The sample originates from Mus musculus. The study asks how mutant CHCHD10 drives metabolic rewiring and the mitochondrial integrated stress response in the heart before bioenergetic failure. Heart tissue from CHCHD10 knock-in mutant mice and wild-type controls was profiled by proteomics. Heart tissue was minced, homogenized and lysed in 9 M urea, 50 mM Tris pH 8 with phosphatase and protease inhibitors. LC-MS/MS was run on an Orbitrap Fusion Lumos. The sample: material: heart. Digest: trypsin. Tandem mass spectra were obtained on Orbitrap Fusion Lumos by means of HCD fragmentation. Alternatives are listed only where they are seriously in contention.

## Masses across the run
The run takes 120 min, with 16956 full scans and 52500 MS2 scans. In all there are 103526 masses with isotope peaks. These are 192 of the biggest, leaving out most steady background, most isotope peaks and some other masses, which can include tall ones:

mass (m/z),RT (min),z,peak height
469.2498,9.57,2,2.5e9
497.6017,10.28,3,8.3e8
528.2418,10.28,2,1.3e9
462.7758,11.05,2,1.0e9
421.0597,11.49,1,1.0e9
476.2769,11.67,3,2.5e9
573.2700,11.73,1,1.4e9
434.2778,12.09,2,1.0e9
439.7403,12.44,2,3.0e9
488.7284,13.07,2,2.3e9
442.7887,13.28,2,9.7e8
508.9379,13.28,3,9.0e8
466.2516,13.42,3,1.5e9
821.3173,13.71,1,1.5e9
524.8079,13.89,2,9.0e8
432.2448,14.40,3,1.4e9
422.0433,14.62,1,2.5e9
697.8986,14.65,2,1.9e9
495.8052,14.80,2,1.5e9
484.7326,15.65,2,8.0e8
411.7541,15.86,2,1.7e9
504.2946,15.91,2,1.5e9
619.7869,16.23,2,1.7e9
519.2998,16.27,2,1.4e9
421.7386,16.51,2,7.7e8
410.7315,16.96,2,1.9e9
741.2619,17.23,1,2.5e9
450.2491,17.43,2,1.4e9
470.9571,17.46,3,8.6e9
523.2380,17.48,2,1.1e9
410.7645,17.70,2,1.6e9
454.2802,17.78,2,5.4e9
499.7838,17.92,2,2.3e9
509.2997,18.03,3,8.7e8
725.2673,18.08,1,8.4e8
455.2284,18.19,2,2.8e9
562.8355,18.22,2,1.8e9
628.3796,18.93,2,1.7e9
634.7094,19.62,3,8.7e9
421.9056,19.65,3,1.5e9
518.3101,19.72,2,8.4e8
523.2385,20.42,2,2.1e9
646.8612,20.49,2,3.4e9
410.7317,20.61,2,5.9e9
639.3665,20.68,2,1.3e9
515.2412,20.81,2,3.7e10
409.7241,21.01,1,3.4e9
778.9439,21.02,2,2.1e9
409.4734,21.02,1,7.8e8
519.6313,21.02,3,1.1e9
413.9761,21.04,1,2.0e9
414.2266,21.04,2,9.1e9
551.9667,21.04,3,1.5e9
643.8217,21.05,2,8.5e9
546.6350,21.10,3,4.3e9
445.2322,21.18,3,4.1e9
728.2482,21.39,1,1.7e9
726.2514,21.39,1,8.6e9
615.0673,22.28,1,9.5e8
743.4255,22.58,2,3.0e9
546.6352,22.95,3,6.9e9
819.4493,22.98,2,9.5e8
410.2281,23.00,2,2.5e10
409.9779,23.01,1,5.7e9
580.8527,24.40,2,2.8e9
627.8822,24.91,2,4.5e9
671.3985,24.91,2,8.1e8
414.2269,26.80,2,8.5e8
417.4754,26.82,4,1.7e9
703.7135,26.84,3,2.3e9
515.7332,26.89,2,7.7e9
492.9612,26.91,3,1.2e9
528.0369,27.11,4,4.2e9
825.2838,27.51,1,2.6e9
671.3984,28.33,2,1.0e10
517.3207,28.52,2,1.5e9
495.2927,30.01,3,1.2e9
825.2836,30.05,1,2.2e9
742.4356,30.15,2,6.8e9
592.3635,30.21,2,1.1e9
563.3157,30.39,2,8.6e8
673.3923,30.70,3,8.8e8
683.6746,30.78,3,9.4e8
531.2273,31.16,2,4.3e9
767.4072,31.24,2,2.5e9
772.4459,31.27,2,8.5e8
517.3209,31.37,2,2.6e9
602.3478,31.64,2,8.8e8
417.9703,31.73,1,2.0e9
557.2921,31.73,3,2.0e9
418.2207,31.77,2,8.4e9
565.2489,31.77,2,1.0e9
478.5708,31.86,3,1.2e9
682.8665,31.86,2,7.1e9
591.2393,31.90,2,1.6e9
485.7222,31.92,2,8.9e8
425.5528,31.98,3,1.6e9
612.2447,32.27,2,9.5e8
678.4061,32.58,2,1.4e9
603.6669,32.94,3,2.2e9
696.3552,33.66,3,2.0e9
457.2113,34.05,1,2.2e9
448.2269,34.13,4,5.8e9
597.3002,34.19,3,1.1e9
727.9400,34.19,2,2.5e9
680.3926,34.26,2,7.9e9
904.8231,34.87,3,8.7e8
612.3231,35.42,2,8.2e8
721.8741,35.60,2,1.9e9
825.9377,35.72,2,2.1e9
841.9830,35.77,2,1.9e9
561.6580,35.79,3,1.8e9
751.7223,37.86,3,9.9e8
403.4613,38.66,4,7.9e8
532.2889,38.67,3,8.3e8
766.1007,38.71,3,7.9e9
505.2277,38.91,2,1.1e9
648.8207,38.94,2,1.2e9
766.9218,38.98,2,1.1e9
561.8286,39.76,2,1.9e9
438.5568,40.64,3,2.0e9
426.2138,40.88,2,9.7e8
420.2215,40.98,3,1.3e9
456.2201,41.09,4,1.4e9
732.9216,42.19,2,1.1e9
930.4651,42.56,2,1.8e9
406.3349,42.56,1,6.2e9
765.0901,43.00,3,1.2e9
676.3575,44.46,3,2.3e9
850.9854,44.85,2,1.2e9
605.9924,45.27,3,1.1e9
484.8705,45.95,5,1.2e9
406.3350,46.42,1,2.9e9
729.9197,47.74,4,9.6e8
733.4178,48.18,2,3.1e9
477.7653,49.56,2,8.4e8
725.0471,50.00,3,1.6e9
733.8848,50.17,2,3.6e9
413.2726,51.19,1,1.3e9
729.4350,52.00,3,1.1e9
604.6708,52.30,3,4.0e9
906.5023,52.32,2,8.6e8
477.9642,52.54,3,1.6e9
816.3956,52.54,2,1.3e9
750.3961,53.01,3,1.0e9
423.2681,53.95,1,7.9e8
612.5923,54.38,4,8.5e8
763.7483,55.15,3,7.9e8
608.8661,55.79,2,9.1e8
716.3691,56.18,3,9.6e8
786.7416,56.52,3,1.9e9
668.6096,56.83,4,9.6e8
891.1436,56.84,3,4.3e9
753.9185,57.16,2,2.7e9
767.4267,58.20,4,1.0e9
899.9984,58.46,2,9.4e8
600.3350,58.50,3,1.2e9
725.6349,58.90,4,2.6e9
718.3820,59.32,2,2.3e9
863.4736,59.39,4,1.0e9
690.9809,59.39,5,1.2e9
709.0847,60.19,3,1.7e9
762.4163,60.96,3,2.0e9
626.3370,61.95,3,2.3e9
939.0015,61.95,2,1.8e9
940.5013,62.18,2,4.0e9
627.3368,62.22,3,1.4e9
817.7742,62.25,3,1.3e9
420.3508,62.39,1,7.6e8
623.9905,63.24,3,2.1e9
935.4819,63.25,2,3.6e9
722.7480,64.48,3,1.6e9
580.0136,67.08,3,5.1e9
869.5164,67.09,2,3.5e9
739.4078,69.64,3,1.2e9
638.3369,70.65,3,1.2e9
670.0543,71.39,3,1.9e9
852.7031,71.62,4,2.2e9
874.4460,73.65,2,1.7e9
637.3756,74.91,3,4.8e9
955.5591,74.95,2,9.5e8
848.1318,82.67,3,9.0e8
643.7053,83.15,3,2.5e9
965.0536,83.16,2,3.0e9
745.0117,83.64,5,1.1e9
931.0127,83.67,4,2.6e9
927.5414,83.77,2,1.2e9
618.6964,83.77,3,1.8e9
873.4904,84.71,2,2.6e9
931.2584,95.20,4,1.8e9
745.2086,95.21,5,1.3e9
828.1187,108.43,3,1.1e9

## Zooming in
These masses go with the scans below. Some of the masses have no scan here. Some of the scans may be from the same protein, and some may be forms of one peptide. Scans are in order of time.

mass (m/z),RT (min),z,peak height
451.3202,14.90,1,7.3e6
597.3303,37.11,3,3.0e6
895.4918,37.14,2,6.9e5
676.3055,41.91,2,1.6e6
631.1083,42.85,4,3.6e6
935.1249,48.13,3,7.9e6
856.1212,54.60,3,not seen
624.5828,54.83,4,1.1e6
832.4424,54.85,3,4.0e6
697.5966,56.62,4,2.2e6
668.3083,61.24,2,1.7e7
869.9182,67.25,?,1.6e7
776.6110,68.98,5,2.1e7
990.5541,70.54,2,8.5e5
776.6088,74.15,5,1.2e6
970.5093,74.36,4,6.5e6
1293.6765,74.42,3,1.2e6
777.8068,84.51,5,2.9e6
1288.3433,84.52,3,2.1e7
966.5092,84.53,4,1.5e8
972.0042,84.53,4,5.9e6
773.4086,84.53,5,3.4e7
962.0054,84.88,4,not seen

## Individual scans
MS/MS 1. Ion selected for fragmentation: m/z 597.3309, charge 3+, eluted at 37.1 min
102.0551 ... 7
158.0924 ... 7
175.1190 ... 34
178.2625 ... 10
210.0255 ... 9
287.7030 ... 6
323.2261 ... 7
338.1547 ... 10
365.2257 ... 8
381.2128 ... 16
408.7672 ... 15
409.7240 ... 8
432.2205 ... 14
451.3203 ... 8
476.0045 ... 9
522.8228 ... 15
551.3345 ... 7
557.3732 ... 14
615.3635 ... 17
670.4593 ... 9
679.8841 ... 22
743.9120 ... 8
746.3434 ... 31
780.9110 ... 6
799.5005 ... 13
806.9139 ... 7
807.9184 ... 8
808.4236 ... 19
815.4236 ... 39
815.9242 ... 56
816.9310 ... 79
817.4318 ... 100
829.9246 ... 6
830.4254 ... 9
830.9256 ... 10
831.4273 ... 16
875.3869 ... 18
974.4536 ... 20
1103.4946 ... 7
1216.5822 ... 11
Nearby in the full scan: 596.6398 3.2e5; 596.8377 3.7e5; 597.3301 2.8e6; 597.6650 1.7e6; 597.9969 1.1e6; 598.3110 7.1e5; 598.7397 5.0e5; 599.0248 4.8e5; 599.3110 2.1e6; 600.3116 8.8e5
Proposed sequence: [TMTpro]-LRLEVEGQEQER
Match confidence: high, 99%
Fragment ions: 102.0551 immonium E | 158.0924 y1-NH3 | 175.1190 y1 | 287.7030 b2^2+ | 408.7672 b4^2+ | 432.2205 y3 | 522.8228 b6^2+ | 551.3345 b7^2+ | 557.3732 b2-NH3 | 615.3635 b8^2+ | 670.4593 b3-NH3 | 679.8841 b9^2+ | 743.9120 b10^2+ | 746.3434 y6 | 799.5005 b4-NH3 | 875.3869 y7 | 974.4536 y8 | 1103.4946 y9 | 1216.5822 y10

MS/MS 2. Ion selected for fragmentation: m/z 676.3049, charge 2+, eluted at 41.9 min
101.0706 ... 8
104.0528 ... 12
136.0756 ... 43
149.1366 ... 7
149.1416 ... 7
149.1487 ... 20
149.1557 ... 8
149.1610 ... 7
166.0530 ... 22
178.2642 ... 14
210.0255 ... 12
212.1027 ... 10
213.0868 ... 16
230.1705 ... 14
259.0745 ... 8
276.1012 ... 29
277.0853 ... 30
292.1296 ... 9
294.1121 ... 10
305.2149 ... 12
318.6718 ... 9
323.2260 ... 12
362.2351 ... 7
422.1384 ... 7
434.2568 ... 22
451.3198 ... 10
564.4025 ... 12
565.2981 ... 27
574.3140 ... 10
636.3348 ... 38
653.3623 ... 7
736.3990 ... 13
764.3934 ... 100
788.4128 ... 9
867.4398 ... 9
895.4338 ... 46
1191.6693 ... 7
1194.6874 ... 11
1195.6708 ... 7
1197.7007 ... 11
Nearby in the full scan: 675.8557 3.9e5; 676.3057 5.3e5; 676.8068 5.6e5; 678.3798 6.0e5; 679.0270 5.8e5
Proposed sequence: [TMTpro]-EMAQMYQM[Oxidation]
Match confidence: high, 99%
Fragment ions: 101.0706 immonium Q | 104.0528 immonium M | 136.0756 immonium Y | 166.0530 y1 | 276.1012 y2-H2O | 277.0853 y2-NH3 | 292.1296 internal YQ | 294.1121 y2 | 305.2149 cleaved tag | 434.2568 b1 | 565.2981 b2 | 636.3348 b3 | 736.3990 a4 | 764.3934 b4 | 867.4398 a5 | 895.4338 b5

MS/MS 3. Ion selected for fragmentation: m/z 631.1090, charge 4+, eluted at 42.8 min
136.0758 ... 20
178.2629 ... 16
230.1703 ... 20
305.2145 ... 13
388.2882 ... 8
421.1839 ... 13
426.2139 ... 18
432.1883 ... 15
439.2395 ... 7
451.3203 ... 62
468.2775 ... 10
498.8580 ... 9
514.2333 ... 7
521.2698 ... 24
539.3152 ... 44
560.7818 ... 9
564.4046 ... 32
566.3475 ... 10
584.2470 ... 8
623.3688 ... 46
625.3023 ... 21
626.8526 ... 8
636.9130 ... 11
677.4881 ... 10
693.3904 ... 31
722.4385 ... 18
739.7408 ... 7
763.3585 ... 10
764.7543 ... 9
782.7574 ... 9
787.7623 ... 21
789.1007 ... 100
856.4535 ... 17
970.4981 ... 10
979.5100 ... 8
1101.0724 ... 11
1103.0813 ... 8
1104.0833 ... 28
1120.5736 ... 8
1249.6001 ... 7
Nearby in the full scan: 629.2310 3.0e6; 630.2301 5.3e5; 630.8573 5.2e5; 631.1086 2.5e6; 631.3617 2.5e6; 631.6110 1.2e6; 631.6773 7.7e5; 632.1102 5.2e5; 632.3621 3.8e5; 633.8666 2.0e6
Proposed sequence: [TMTpro]-RGETENEEFEK[TMTpro]LK[TMTpro]
Match confidence: high, 99%
Fragment ions: 305.2145 cleaved tag | 439.2395 b5^2+ | 451.3203 y1 | 498.8580 y3^2+ | 560.7818 b7^2+ | 564.4046 y2 | 625.3023 b8^2+ | 626.8526 precursor-NH3^4+ | 636.9130 y5^2+ | 763.3585 b10^2+ | 970.4981 b11-H2O^2+ | 979.5100 b11^2+ | 1249.6001 b8

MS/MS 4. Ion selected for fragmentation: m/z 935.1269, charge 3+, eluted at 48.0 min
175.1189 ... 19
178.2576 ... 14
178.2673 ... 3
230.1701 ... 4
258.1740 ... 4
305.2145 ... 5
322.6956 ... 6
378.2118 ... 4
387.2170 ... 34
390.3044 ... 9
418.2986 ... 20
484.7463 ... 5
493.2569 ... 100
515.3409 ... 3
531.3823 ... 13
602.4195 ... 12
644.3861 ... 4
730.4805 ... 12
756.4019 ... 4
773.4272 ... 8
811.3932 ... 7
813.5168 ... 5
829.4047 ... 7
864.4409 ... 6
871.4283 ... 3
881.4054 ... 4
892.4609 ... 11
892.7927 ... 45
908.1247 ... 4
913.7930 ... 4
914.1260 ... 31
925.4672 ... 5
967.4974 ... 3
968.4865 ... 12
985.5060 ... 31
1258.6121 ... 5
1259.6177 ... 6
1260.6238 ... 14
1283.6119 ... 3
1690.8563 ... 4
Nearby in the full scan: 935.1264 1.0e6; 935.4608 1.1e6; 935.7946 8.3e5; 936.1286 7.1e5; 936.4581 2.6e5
Proposed sequence: [TMTpro]-ILAQM[Oxidation]TGTEYM[Oxidation]QDPDEEALRR
Match confidence: fairly high, 90%
Fragment ions: 175.1189 y1 | 258.1740 y4^2+ | 305.2145 cleaved tag | 322.6956 y5^2+ | 378.2118 y6-H2O^2+ | 387.2170 y6^2+ | 390.3044 a1 | 418.2986 b1 | 484.7463 y8-NH3^2+ | 493.2569 y8^2+ | 515.3409 y4 | 531.3823 b2 | 602.4195 b3 | 644.3861 y5 | 730.4805 b4 | 756.4019 y6-NH3 | 773.4272 y6 | 813.5168 b5-CH4SO | 871.4283 y7-NH3 | 913.7930 precursor-CH4SO^3+ | 967.4974 y8-H2O | 968.4865 y8-NH3 | 985.5060 y8

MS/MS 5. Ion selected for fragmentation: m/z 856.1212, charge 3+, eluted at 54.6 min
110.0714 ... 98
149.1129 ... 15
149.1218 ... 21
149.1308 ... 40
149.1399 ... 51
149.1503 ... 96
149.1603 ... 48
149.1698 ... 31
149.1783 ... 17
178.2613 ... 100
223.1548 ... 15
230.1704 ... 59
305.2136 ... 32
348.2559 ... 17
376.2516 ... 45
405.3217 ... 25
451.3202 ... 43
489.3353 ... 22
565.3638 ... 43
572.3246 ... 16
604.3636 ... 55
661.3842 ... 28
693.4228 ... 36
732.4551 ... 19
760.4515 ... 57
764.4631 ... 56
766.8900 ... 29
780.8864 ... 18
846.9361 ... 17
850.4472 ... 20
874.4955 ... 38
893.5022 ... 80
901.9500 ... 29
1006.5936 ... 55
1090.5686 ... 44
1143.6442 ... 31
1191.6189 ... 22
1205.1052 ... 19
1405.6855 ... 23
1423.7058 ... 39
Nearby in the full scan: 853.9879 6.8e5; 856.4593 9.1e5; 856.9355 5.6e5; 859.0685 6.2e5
Proposed sequence: [TMTpro]-AIDGVNTDTMTHLEAQNK[TMTpro]
Match confidence: high, 99%
Fragment ions: 110.0714 immonium H | 305.2136 cleaved tag | 348.2559 a1 | 376.2516 b1 | 451.3202 y1 | 489.3353 b2 | 565.3638 y2 | 572.3246 y7^2+ | 604.3636 b3 | 661.3842 b4 | 693.4228 y3 | 732.4551 a5 | 760.4515 b5 | 764.4631 y4 | 780.8864 b12^2+ | 846.9361 y12^2+ | 850.4472 precursor-NH3^3+ | 874.4955 b6 | 893.5022 y5 | 901.9500 b14^2+ | 1006.5936 y6 | 1090.5686 b8 | 1143.6442 y7 | 1191.6189 b9 | 1405.6855 b11-H2O | 1423.7058 b11

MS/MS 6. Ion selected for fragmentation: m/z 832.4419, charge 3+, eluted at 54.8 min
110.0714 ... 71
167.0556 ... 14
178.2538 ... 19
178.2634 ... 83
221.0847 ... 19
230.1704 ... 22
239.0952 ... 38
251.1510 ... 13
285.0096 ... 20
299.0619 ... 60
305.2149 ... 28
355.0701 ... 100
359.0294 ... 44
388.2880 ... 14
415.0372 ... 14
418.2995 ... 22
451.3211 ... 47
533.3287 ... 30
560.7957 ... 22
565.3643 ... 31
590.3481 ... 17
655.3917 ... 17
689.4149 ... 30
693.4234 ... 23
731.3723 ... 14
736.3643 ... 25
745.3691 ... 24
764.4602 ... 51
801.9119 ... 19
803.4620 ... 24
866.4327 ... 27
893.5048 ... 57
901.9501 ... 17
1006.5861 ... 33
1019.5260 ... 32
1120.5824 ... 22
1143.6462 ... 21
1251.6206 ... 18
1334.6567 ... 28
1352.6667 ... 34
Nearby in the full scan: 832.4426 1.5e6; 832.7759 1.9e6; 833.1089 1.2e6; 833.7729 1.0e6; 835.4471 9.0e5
Against scan 5, the neutral mass is about 71.04 Da lighter. Recurring here: that scan's y1, y2, y3, y4, y5, y6 and y7. Moved by the same mass: scan 5's b2 to 418.2995 (b1 here), b3 to 533.3287 (b2 here), b4 to 590.3481 (b3 here), b5 to 689.4149 (b4 here), b6 to 803.4620 (b5 here).
Proposed sequence: [TMTpro]-IDGVNTDTMTHLEAQNK[TMTpro]
Match confidence: high, 99%
Fragment ions: 110.0714 immonium H | 251.1510 internal HL | 305.2149 cleaved tag | 418.2995 b1 | 451.3211 y1 | 533.3287 b2 | 565.3643 y2 | 590.3481 b3 | 689.4149 b4 | 693.4234 y3 | 736.3643 b11-H2O^2+ | 745.3691 b11^2+ | 764.4602 y4 | 801.9119 b12^2+ | 803.4620 b5 | 866.4327 b13^2+ | 893.5048 y5 | 901.9501 b14^2+ | 1006.5861 y6 | 1019.5260 b7 | 1120.5824 b8 | 1143.6462 y7 | 1251.6206 b9 | 1334.6567 b10-H2O | 1352.6667 b10

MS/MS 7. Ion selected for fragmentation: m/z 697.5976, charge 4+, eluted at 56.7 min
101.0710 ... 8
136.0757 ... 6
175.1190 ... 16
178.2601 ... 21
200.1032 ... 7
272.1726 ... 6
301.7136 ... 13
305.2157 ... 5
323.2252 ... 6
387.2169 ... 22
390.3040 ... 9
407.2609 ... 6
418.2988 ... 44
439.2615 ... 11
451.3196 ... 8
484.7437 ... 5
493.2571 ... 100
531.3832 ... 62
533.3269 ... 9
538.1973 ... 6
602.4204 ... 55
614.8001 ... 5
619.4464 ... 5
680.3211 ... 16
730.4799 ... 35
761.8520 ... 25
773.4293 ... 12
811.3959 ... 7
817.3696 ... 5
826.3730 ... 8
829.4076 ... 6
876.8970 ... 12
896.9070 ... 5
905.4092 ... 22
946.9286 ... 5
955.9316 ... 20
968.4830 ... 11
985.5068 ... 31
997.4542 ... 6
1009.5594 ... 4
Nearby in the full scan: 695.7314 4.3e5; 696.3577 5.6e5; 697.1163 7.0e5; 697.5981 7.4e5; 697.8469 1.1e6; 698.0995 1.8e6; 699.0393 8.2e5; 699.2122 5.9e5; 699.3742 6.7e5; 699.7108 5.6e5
Compared with scan 4, this peptide measures about 16.00 Da lighter. Shared peaks include that scan's b2, b3, b4, y1, y6, y6^2+, y8 and y8^2+.
Proposed sequence: [TMTpro]-ILAQM[Oxidation]TGTEYMQDPDEEALRR
Match confidence: high, 99%
Fragment ions: 101.0710 immonium Q | 136.0757 immonium Y | 175.1190 y1 | 200.1032 internal AQ | 305.2157 cleaved tag | 387.2169 y6^2+ | 390.3040 a1 | 418.2988 b1 | 484.7437 y8-NH3^2+ | 493.2571 y8^2+ | 531.3832 b2 | 538.1973 internal YMQD | 602.4204 b3 | 614.8001 y10^2+ | 680.3211 y11^2+ | 730.4799 b4 | 761.8520 y12^2+ | 773.4293 y6 | 817.3696 y13-H2O^2+ | 826.3730 y13^2+ | 876.8970 y14^2+ | 905.4092 y15^2+ | 946.9286 y16-H2O^2+ | 955.9316 y16^2+ | 968.4830 y8-NH3 | 985.5068 y8

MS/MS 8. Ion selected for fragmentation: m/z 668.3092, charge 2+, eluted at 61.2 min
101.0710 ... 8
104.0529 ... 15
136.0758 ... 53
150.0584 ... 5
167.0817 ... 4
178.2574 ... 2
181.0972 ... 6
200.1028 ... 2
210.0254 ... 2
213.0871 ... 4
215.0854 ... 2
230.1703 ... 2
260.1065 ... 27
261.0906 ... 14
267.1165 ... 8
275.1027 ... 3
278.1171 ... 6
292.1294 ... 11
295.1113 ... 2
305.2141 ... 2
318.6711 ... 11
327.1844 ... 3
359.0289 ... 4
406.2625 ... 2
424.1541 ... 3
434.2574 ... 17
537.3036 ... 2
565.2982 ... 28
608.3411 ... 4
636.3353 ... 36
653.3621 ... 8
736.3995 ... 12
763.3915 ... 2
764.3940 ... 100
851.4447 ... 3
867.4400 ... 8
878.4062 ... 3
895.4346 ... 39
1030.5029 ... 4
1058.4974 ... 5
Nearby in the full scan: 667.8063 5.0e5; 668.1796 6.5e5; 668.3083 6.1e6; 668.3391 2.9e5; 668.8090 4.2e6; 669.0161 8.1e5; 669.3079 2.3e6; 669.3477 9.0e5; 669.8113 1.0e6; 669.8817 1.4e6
Against scan 2, this peptide measures about 15.99 Da lighter. Shared peaks include that scan's b1, b2, b3, b4 and b5. Shifted by that mass: that scan's y1 to 150.0584, y2 to 278.1171.
Proposed sequence: [TMTpro]-EMAQMYQM
Match confidence: high, 99%
Fragment ions: 101.0710 immonium Q | 104.0529 immonium M | 136.0758 immonium Y | 150.0584 y1 | 200.1028 internal AQ | 260.1065 y2-H2O | 261.0906 y2-NH3 | 267.1165 internal MY-CO | 278.1171 y2 | 292.1294 internal YQ | 295.1113 internal MY | 305.2141 cleaved tag | 406.2625 a1 | 424.1541 y3-NH3 | 434.2574 b1 | 537.3036 a2 | 565.2982 b2 | 608.3411 a3 | 636.3353 b3 | 736.3995 a4 | 764.3940 b4 | 867.4400 a5 | 878.4062 b5-NH3 | 895.4346 b5 | 1030.5029 a6 | 1058.4974 b6

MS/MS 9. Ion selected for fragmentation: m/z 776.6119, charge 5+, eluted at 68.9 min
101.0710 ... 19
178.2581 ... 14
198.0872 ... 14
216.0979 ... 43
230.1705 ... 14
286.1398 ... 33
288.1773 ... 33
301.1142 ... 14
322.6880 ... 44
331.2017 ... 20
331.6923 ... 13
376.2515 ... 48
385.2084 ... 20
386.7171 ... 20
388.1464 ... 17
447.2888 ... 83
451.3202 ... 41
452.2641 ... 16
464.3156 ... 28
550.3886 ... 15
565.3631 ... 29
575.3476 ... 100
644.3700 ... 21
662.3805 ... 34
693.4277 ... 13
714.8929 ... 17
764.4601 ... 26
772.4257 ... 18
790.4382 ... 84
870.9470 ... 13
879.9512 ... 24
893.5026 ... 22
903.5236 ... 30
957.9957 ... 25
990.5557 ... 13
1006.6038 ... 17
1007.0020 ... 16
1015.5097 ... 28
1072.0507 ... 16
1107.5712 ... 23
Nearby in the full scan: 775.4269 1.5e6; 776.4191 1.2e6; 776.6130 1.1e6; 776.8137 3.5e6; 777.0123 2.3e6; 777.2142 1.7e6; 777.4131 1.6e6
Against scan 5, this peptide measures about 1312.68 Da heavier. Shared peaks include scan 5's b1, y1, y2, y3, y4 and y5.
Proposed sequence: [TMTpro]-AAQSQLSQGDLVVAIDGVNTDTM[Oxidation]THLEAQNK[TMTpro]
Match confidence: fairly high, 90%
Fragment ions: 101.0710 immonium Q | 198.0872 internal QS-H2O | 216.0979 internal QS | 286.1398 internal GDL | 301.1142 internal QGD | 376.2515 b1 | 385.2084 internal GDLV | 388.1464 internal SQGD | 447.2888 b2 | 451.3202 y1 | 565.3631 y2 | 575.3476 b3 | 644.3700 b4-H2O | 662.3805 b4 | 693.4277 y3 | 764.4601 y4 | 772.4257 b5-H2O | 790.4382 b5 | 893.5026 y5 | 903.5236 b6 | 990.5557 b7

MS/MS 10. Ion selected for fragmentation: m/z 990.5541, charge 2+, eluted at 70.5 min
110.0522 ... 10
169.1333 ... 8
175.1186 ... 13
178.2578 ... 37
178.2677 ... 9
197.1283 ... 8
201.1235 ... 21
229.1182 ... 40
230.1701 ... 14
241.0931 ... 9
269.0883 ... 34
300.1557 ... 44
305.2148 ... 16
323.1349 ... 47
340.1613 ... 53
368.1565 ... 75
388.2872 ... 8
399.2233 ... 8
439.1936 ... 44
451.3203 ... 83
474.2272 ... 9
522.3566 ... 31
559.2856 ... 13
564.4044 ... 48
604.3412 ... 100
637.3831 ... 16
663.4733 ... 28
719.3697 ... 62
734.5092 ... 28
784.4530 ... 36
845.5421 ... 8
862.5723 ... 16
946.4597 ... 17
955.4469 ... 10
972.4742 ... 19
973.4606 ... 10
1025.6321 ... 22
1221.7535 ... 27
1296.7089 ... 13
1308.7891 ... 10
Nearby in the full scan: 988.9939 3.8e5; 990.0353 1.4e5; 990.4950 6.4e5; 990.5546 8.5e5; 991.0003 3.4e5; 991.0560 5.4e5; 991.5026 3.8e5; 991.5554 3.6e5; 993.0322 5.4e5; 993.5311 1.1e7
Proposed sequence: DLAVDSASPVYQAVIK[TMTpro]
Match confidence: high, 99%
Fragment ions: 201.1235 a2 | 229.1182 b2 | 300.1557 b3 | 305.2148 cleaved tag | 399.2233 b4 | 451.3203 y1 | 559.2856 internal PVYQA | 564.4044 y2 | 663.4733 y3 | 734.5092 y4 | 845.5421 y5-NH3 | 862.5723 y5 | 1025.6321 y6 | 1221.7535 y8 | 1308.7891 y9

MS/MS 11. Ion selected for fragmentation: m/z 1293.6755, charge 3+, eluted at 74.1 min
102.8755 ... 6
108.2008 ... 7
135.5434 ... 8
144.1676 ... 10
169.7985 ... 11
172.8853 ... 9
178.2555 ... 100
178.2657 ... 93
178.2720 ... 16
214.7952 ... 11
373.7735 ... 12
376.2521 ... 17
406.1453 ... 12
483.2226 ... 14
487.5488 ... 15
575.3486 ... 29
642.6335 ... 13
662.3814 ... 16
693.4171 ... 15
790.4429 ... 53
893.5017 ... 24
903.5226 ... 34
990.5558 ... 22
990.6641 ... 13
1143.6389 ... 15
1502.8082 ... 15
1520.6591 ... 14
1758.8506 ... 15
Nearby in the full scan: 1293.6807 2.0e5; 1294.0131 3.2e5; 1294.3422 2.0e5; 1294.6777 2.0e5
Same neutral mass as scan 9, at another charge, but 5 min later. The peaks in common include scan 9's b1, b3, b4, b5, b6, b7, y3 and y5.
Proposed sequence: [TMTpro]-AAQSQLSQGDLVVAIDGVNTDTM[Oxidation]THLEAQNK[TMTpro]
Match confidence: fairly high, 90%
Fragment ions: 376.2521 b1 | 575.3486 b3 | 662.3814 b4 | 693.4171 y3 | 790.4429 b5 | 893.5017 y5 | 903.5226 b6 | 990.5558 b7 | 1143.6389 y7 | 1502.8082 b12

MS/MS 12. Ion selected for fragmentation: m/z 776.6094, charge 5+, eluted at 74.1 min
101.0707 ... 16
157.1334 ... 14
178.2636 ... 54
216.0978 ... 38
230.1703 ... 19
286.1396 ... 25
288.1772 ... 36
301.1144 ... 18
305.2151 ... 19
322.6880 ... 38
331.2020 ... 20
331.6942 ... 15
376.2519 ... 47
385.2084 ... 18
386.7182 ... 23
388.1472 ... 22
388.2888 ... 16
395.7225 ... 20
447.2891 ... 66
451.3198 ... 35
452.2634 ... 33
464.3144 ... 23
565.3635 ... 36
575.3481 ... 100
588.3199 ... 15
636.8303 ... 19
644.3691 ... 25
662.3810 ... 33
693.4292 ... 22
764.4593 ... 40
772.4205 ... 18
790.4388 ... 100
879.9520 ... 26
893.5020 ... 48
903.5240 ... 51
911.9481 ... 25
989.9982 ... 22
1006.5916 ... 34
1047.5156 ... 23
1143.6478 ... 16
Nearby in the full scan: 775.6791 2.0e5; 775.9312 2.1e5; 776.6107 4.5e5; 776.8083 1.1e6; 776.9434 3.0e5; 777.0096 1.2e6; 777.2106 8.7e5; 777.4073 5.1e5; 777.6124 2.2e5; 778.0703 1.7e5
The same neutral mass as scan 11, in a different charge state and at about the same time. Recurring here: scan 11's b1, b3, b4, b5, b6, y3, y5 and y7.
Proposed sequence: [TMTpro]-AAQSQLSQGDLVVAIDGVNTDTM[Oxidation]THLEAQNK[TMTpro]
Match confidence: high, 99%
Fragment ions: 101.0707 immonium Q | 216.0978 internal QS | 286.1396 internal GDL | 301.1144 internal QGD | 305.2151 cleaved tag | 376.2519 b1 | 385.2084 internal GDLV | 388.1472 internal SQGD | 447.2891 b2 | 451.3198 y1 | 565.3635 y2 | 575.3481 b3 | 644.3691 b4-H2O | 662.3810 b4 | 693.4292 y3 | 764.4593 y4 | 790.4388 b5 | 879.9520 y13-CH4SO^2+ | 893.5020 y5 | 903.5240 b6 | 911.9481 y13^2+ | 989.9982 y15^2+ | 1006.5916 y6 | 1047.5156 y16^2+ | 1143.6478 y7

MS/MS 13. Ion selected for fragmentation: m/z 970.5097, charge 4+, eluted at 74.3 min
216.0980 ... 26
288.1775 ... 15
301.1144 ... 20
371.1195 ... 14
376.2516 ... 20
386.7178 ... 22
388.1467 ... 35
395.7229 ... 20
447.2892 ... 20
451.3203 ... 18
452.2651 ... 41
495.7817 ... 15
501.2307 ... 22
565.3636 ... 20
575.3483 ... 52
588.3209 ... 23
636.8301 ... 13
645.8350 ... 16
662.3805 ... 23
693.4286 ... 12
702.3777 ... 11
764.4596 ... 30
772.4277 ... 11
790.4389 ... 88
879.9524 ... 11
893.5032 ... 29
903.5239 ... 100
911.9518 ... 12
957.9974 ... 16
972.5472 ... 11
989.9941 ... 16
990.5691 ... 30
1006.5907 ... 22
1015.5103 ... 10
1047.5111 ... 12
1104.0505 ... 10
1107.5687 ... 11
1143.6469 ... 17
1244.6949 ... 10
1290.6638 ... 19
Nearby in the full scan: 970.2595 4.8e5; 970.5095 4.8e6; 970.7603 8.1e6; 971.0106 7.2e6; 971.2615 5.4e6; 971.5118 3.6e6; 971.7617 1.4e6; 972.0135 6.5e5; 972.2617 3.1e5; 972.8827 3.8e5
The same neutral mass as scan 12, at another charge and at about the same time. Shared peaks include scan 12's y3, y4, y5, y6, y7, y13^2+, y15^2+ and y16^2+.
Proposed sequence: [TMTpro]-AAQSQLSQGDLVVAIDGVNTDTM[Oxidation]THLEAQNK[TMTpro]
Match confidence: high, 99%
Fragment ions: 216.0980 internal QS | 301.1144 internal QGD | 376.2516 b1 | 388.1467 internal SQGD | 447.2892 b2 | 451.3203 y1 | 565.3636 y2 | 575.3483 b3 | 662.3805 b4 | 693.4286 y3 | 764.4596 y4 | 772.4277 b5-H2O | 790.4389 b5 | 879.9524 y13-CH4SO^2+ | 893.5032 y5 | 903.5239 b6 | 911.9518 y13^2+ | 957.9974 y15-CH4SO^2+ | 972.5472 b7-H2O | 989.9941 y15^2+ | 1006.5907 y6 | 1015.5103 y16-CH4SO^2+ | 1047.5111 y16^2+ | 1104.0505 y17^2+ | 1143.6469 y7 | 1244.6949 y8 | 1290.6638 b10

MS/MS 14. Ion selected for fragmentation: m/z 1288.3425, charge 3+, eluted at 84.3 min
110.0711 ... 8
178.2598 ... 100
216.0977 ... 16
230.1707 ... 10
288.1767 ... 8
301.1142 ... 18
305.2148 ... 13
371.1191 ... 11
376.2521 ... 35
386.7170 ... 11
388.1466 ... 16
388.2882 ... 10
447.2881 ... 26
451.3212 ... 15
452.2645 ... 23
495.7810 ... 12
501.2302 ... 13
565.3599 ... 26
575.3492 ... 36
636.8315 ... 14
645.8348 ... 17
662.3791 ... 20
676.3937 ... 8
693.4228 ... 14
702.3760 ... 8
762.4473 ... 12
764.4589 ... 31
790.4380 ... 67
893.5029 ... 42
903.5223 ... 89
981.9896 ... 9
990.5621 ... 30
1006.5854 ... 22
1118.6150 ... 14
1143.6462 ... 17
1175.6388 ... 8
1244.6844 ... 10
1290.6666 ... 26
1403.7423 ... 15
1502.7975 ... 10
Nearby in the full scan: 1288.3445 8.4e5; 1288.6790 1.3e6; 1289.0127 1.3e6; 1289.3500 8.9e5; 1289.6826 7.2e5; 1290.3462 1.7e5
Compared with scan 11, the neutral mass is about 16.00 Da lighter. The peaks in common include scan 11's b4, b5, b6, b7, b12, y3, y5 and y7.
Proposed sequence: [TMTpro]-AAQSQLSQGDLVVAIDGVNTDTMTHLEAQNK[TMTpro]
Match confidence: high, 99%
Fragment ions: 110.0711 immonium H | 216.0977 internal QS | 301.1142 internal QGD | 305.2148 cleaved tag | 376.2521 b1 | 388.1466 internal SQGD | 447.2881 b2 | 451.3212 y1 | 565.3599 y2 | 575.3492 b3 | 662.3791 b4 | 676.3937 y3-NH3 | 693.4228 y3 | 762.4473 a5 | 764.4589 y4 | 790.4380 b5 | 893.5029 y5 | 903.5223 b6 | 981.9896 y15^2+ | 990.5621 b7 | 1006.5854 y6 | 1118.6150 b8 | 1143.6462 y7 | 1175.6388 b9 | 1244.6844 y8 | 1290.6666 b10 | 1403.7423 b11 | 1502.7975 b12

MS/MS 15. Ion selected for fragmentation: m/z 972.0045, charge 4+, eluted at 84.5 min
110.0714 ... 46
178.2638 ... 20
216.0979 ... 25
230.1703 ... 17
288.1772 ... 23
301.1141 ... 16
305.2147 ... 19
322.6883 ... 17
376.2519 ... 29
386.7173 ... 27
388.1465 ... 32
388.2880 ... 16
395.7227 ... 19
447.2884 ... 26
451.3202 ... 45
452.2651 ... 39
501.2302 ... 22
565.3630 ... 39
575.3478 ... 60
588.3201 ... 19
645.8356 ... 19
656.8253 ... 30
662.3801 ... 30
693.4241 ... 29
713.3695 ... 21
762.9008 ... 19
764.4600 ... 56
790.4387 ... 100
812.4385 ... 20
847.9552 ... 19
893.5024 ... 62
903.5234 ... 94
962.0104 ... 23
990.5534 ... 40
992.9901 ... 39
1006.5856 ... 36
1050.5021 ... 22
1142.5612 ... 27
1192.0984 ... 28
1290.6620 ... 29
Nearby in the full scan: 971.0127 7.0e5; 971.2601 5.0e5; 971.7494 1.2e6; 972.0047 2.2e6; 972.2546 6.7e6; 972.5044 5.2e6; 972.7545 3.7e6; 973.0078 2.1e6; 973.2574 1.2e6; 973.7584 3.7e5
Relative to scan 14, the neutral mass is about 21.98 Da heavier. Recurring here: that scan's b7, b10, y1, y2, y3, y4, y5 and y6.
Proposed sequence: [TMTpro]-AAQSQLSQGDLVVAIDGVNTDTMTHLEAQNK[TMTpro] plus a sodium ion in place of a proton (+21.982 Da), site not determined
Match confidence: fairly high, 90%
Fragment ions: 110.0714 immonium H | 216.0979 internal QS | 301.1141 internal QGD | 305.2147 cleaved tag | 376.2519 b1 | 388.1465 internal SQGD | 447.2884 b2 | 451.3202 y1 | 565.3630 y2 | 575.3478 b3 | 662.3801 b4 | 693.4241 y3 | 764.4600 y4 | 790.4387 b5 | 893.5024 y5 | 903.5234 b6 | 990.5534 b7 | 1006.5856 y6 | 1050.5021 y16^2+ | 1142.5612 y18^2+ | 1192.0984 y19^2+ | 1290.6620 b10

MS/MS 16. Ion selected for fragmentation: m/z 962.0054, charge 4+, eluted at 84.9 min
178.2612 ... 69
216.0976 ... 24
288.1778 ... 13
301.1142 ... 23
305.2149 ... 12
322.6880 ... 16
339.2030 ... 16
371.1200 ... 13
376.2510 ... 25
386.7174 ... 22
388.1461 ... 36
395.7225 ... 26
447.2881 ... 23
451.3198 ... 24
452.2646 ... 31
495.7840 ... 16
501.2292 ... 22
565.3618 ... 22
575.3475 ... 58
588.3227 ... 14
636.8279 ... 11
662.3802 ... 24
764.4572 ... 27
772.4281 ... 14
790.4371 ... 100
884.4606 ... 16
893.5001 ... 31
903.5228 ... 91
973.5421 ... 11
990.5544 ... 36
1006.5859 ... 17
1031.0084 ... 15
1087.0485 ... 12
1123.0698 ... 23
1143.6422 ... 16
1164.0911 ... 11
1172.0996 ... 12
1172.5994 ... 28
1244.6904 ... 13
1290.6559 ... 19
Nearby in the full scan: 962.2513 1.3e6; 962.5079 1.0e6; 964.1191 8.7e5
Proposed sequence: [TMTpro]-AAQSQLSQGDLVVAIDGVNTD[Dehydrated]TMTHLEAQNK[TMTpro]
Match confidence: very low, 25%
Other candidates: [TMTpro]-AAQSQLSQGDLVVAID[Dehydrated]GVNTDTMTHLEAQNK[TMTpro] [very low, 25%]; [TMTpro]-AAQSQLSQGDLVVAIDGVNT[Dehydrated]DTMTHLEAQNK[TMTpro] [very low, 20%]; [TMTpro]-AAQSQLSQGDLVVAIDGVNTDT[Dehydrated]MTHLEAQNK[TMTpro] [very low, 20%]; something else [very low, 10%]
Fragment ions (best match): 216.0976 internal QS | 301.1142 internal QGD | 305.2149 cleaved tag | 376.2510 b1 | 388.1461 internal SQGD | 447.2881 b2 | 451.3198 y1 | 565.3618 y2 | 575.3475 b3 | 662.3802 b4 | 764.4572 y4 | 772.4281 b5-H2O | 790.4371 b5 | 893.5001 y5 | 903.5228 b6 | 990.5544 b7 | 1006.5859 y6 | 1087.0485 y17^2+ | 1143.6422 y7 | 1172.0996 y19^2+ | 1172.5994 y19^2+ M+1 | 1244.6904 y8 | 1290.6559 b10

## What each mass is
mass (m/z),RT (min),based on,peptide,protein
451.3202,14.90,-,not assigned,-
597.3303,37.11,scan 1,[TMTpro]-LRLEVEGQEQER,Cald1
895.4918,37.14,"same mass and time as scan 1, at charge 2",[TMTpro]-LRLEVEGQEQER,Cald1
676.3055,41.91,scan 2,[TMTpro]-EMAQMYQM[Oxidation],Ldb3
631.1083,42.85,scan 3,[TMTpro]-RGETENEEFEK[TMTpro]LK[TMTpro],Cald1
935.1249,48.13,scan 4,[TMTpro]-ILAQM[Oxidation]TGTEYM[Oxidation]QDPDEEALRR,Ldb3
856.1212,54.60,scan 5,[TMTpro]-AIDGVNTDTMTHLEAQNK[TMTpro],Ldb3
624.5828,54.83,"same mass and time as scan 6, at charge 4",[TMTpro]-IDGVNTDTMTHLEAQNK[TMTpro],Ldb3
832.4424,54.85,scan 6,[TMTpro]-IDGVNTDTMTHLEAQNK[TMTpro],Ldb3
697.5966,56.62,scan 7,[TMTpro]-ILAQM[Oxidation]TGTEYMQDPDEEALRR,Ldb3
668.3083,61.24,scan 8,[TMTpro]-EMAQMYQM,Ldb3
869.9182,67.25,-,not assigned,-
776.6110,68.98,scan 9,[TMTpro]-AAQSQLSQGDLVVAIDGVNTDTM[Oxidation]THLEAQNK[TMTpro],Ldb3
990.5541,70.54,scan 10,DLAVDSASPVYQAVIK[TMTpro],Ldb3
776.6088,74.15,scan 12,[TMTpro]-AAQSQLSQGDLVVAIDGVNTDTM[Oxidation]THLEAQNK[TMTpro],Ldb3
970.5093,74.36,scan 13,[TMTpro]-AAQSQLSQGDLVVAIDGVNTDTM[Oxidation]THLEAQNK[TMTpro],Ldb3
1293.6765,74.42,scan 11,[TMTpro]-AAQSQLSQGDLVVAIDGVNTDTM[Oxidation]THLEAQNK[TMTpro],Ldb3
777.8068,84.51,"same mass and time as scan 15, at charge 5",[TMTpro]-AAQSQLSQGDLVVAIDGVNTDTMTHLEAQNK[TMTpro] with a sodium ion in place of a proton (+21.982 Da); the site is not settled,Ldb3
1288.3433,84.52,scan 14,[TMTpro]-AAQSQLSQGDLVVAIDGVNTDTMTHLEAQNK[TMTpro],Ldb3
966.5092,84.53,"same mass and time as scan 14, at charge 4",[TMTpro]-AAQSQLSQGDLVVAIDGVNTDTMTHLEAQNK[TMTpro],Ldb3
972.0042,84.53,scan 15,[TMTpro]-AAQSQLSQGDLVVAIDGVNTDTMTHLEAQNK[TMTpro] with a sodium ion in place of a proton (+21.982 Da) (unlocalised),Ldb3
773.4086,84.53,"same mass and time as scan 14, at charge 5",[TMTpro]-AAQSQLSQGDLVVAIDGVNTDTMTHLEAQNK[TMTpro],Ldb3
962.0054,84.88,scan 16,[TMTpro]-AAQSQLSQGDLVVAIDGVNTD[Dehydrated]TMTHLEAQNK[TMTpro] (site uncertain),Ldb3

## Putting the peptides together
- Scans 1 and 3: 2 peptides of Caldesmon 1 (Cald1, E9QA15). These scans cover residues 268-279 and 519-531 of its 768 residues.
- Scans 2, 4, 5, 6, 7, 8, 9, 10, 11, 12, 13, 14, 15 and 16: 6 peptides of LIM domain-binding protein 3 (Ldb3, Q9JKS4). These scans cover residues 38-68, 206-213, 233-248 and 274-294 of its 723 residues.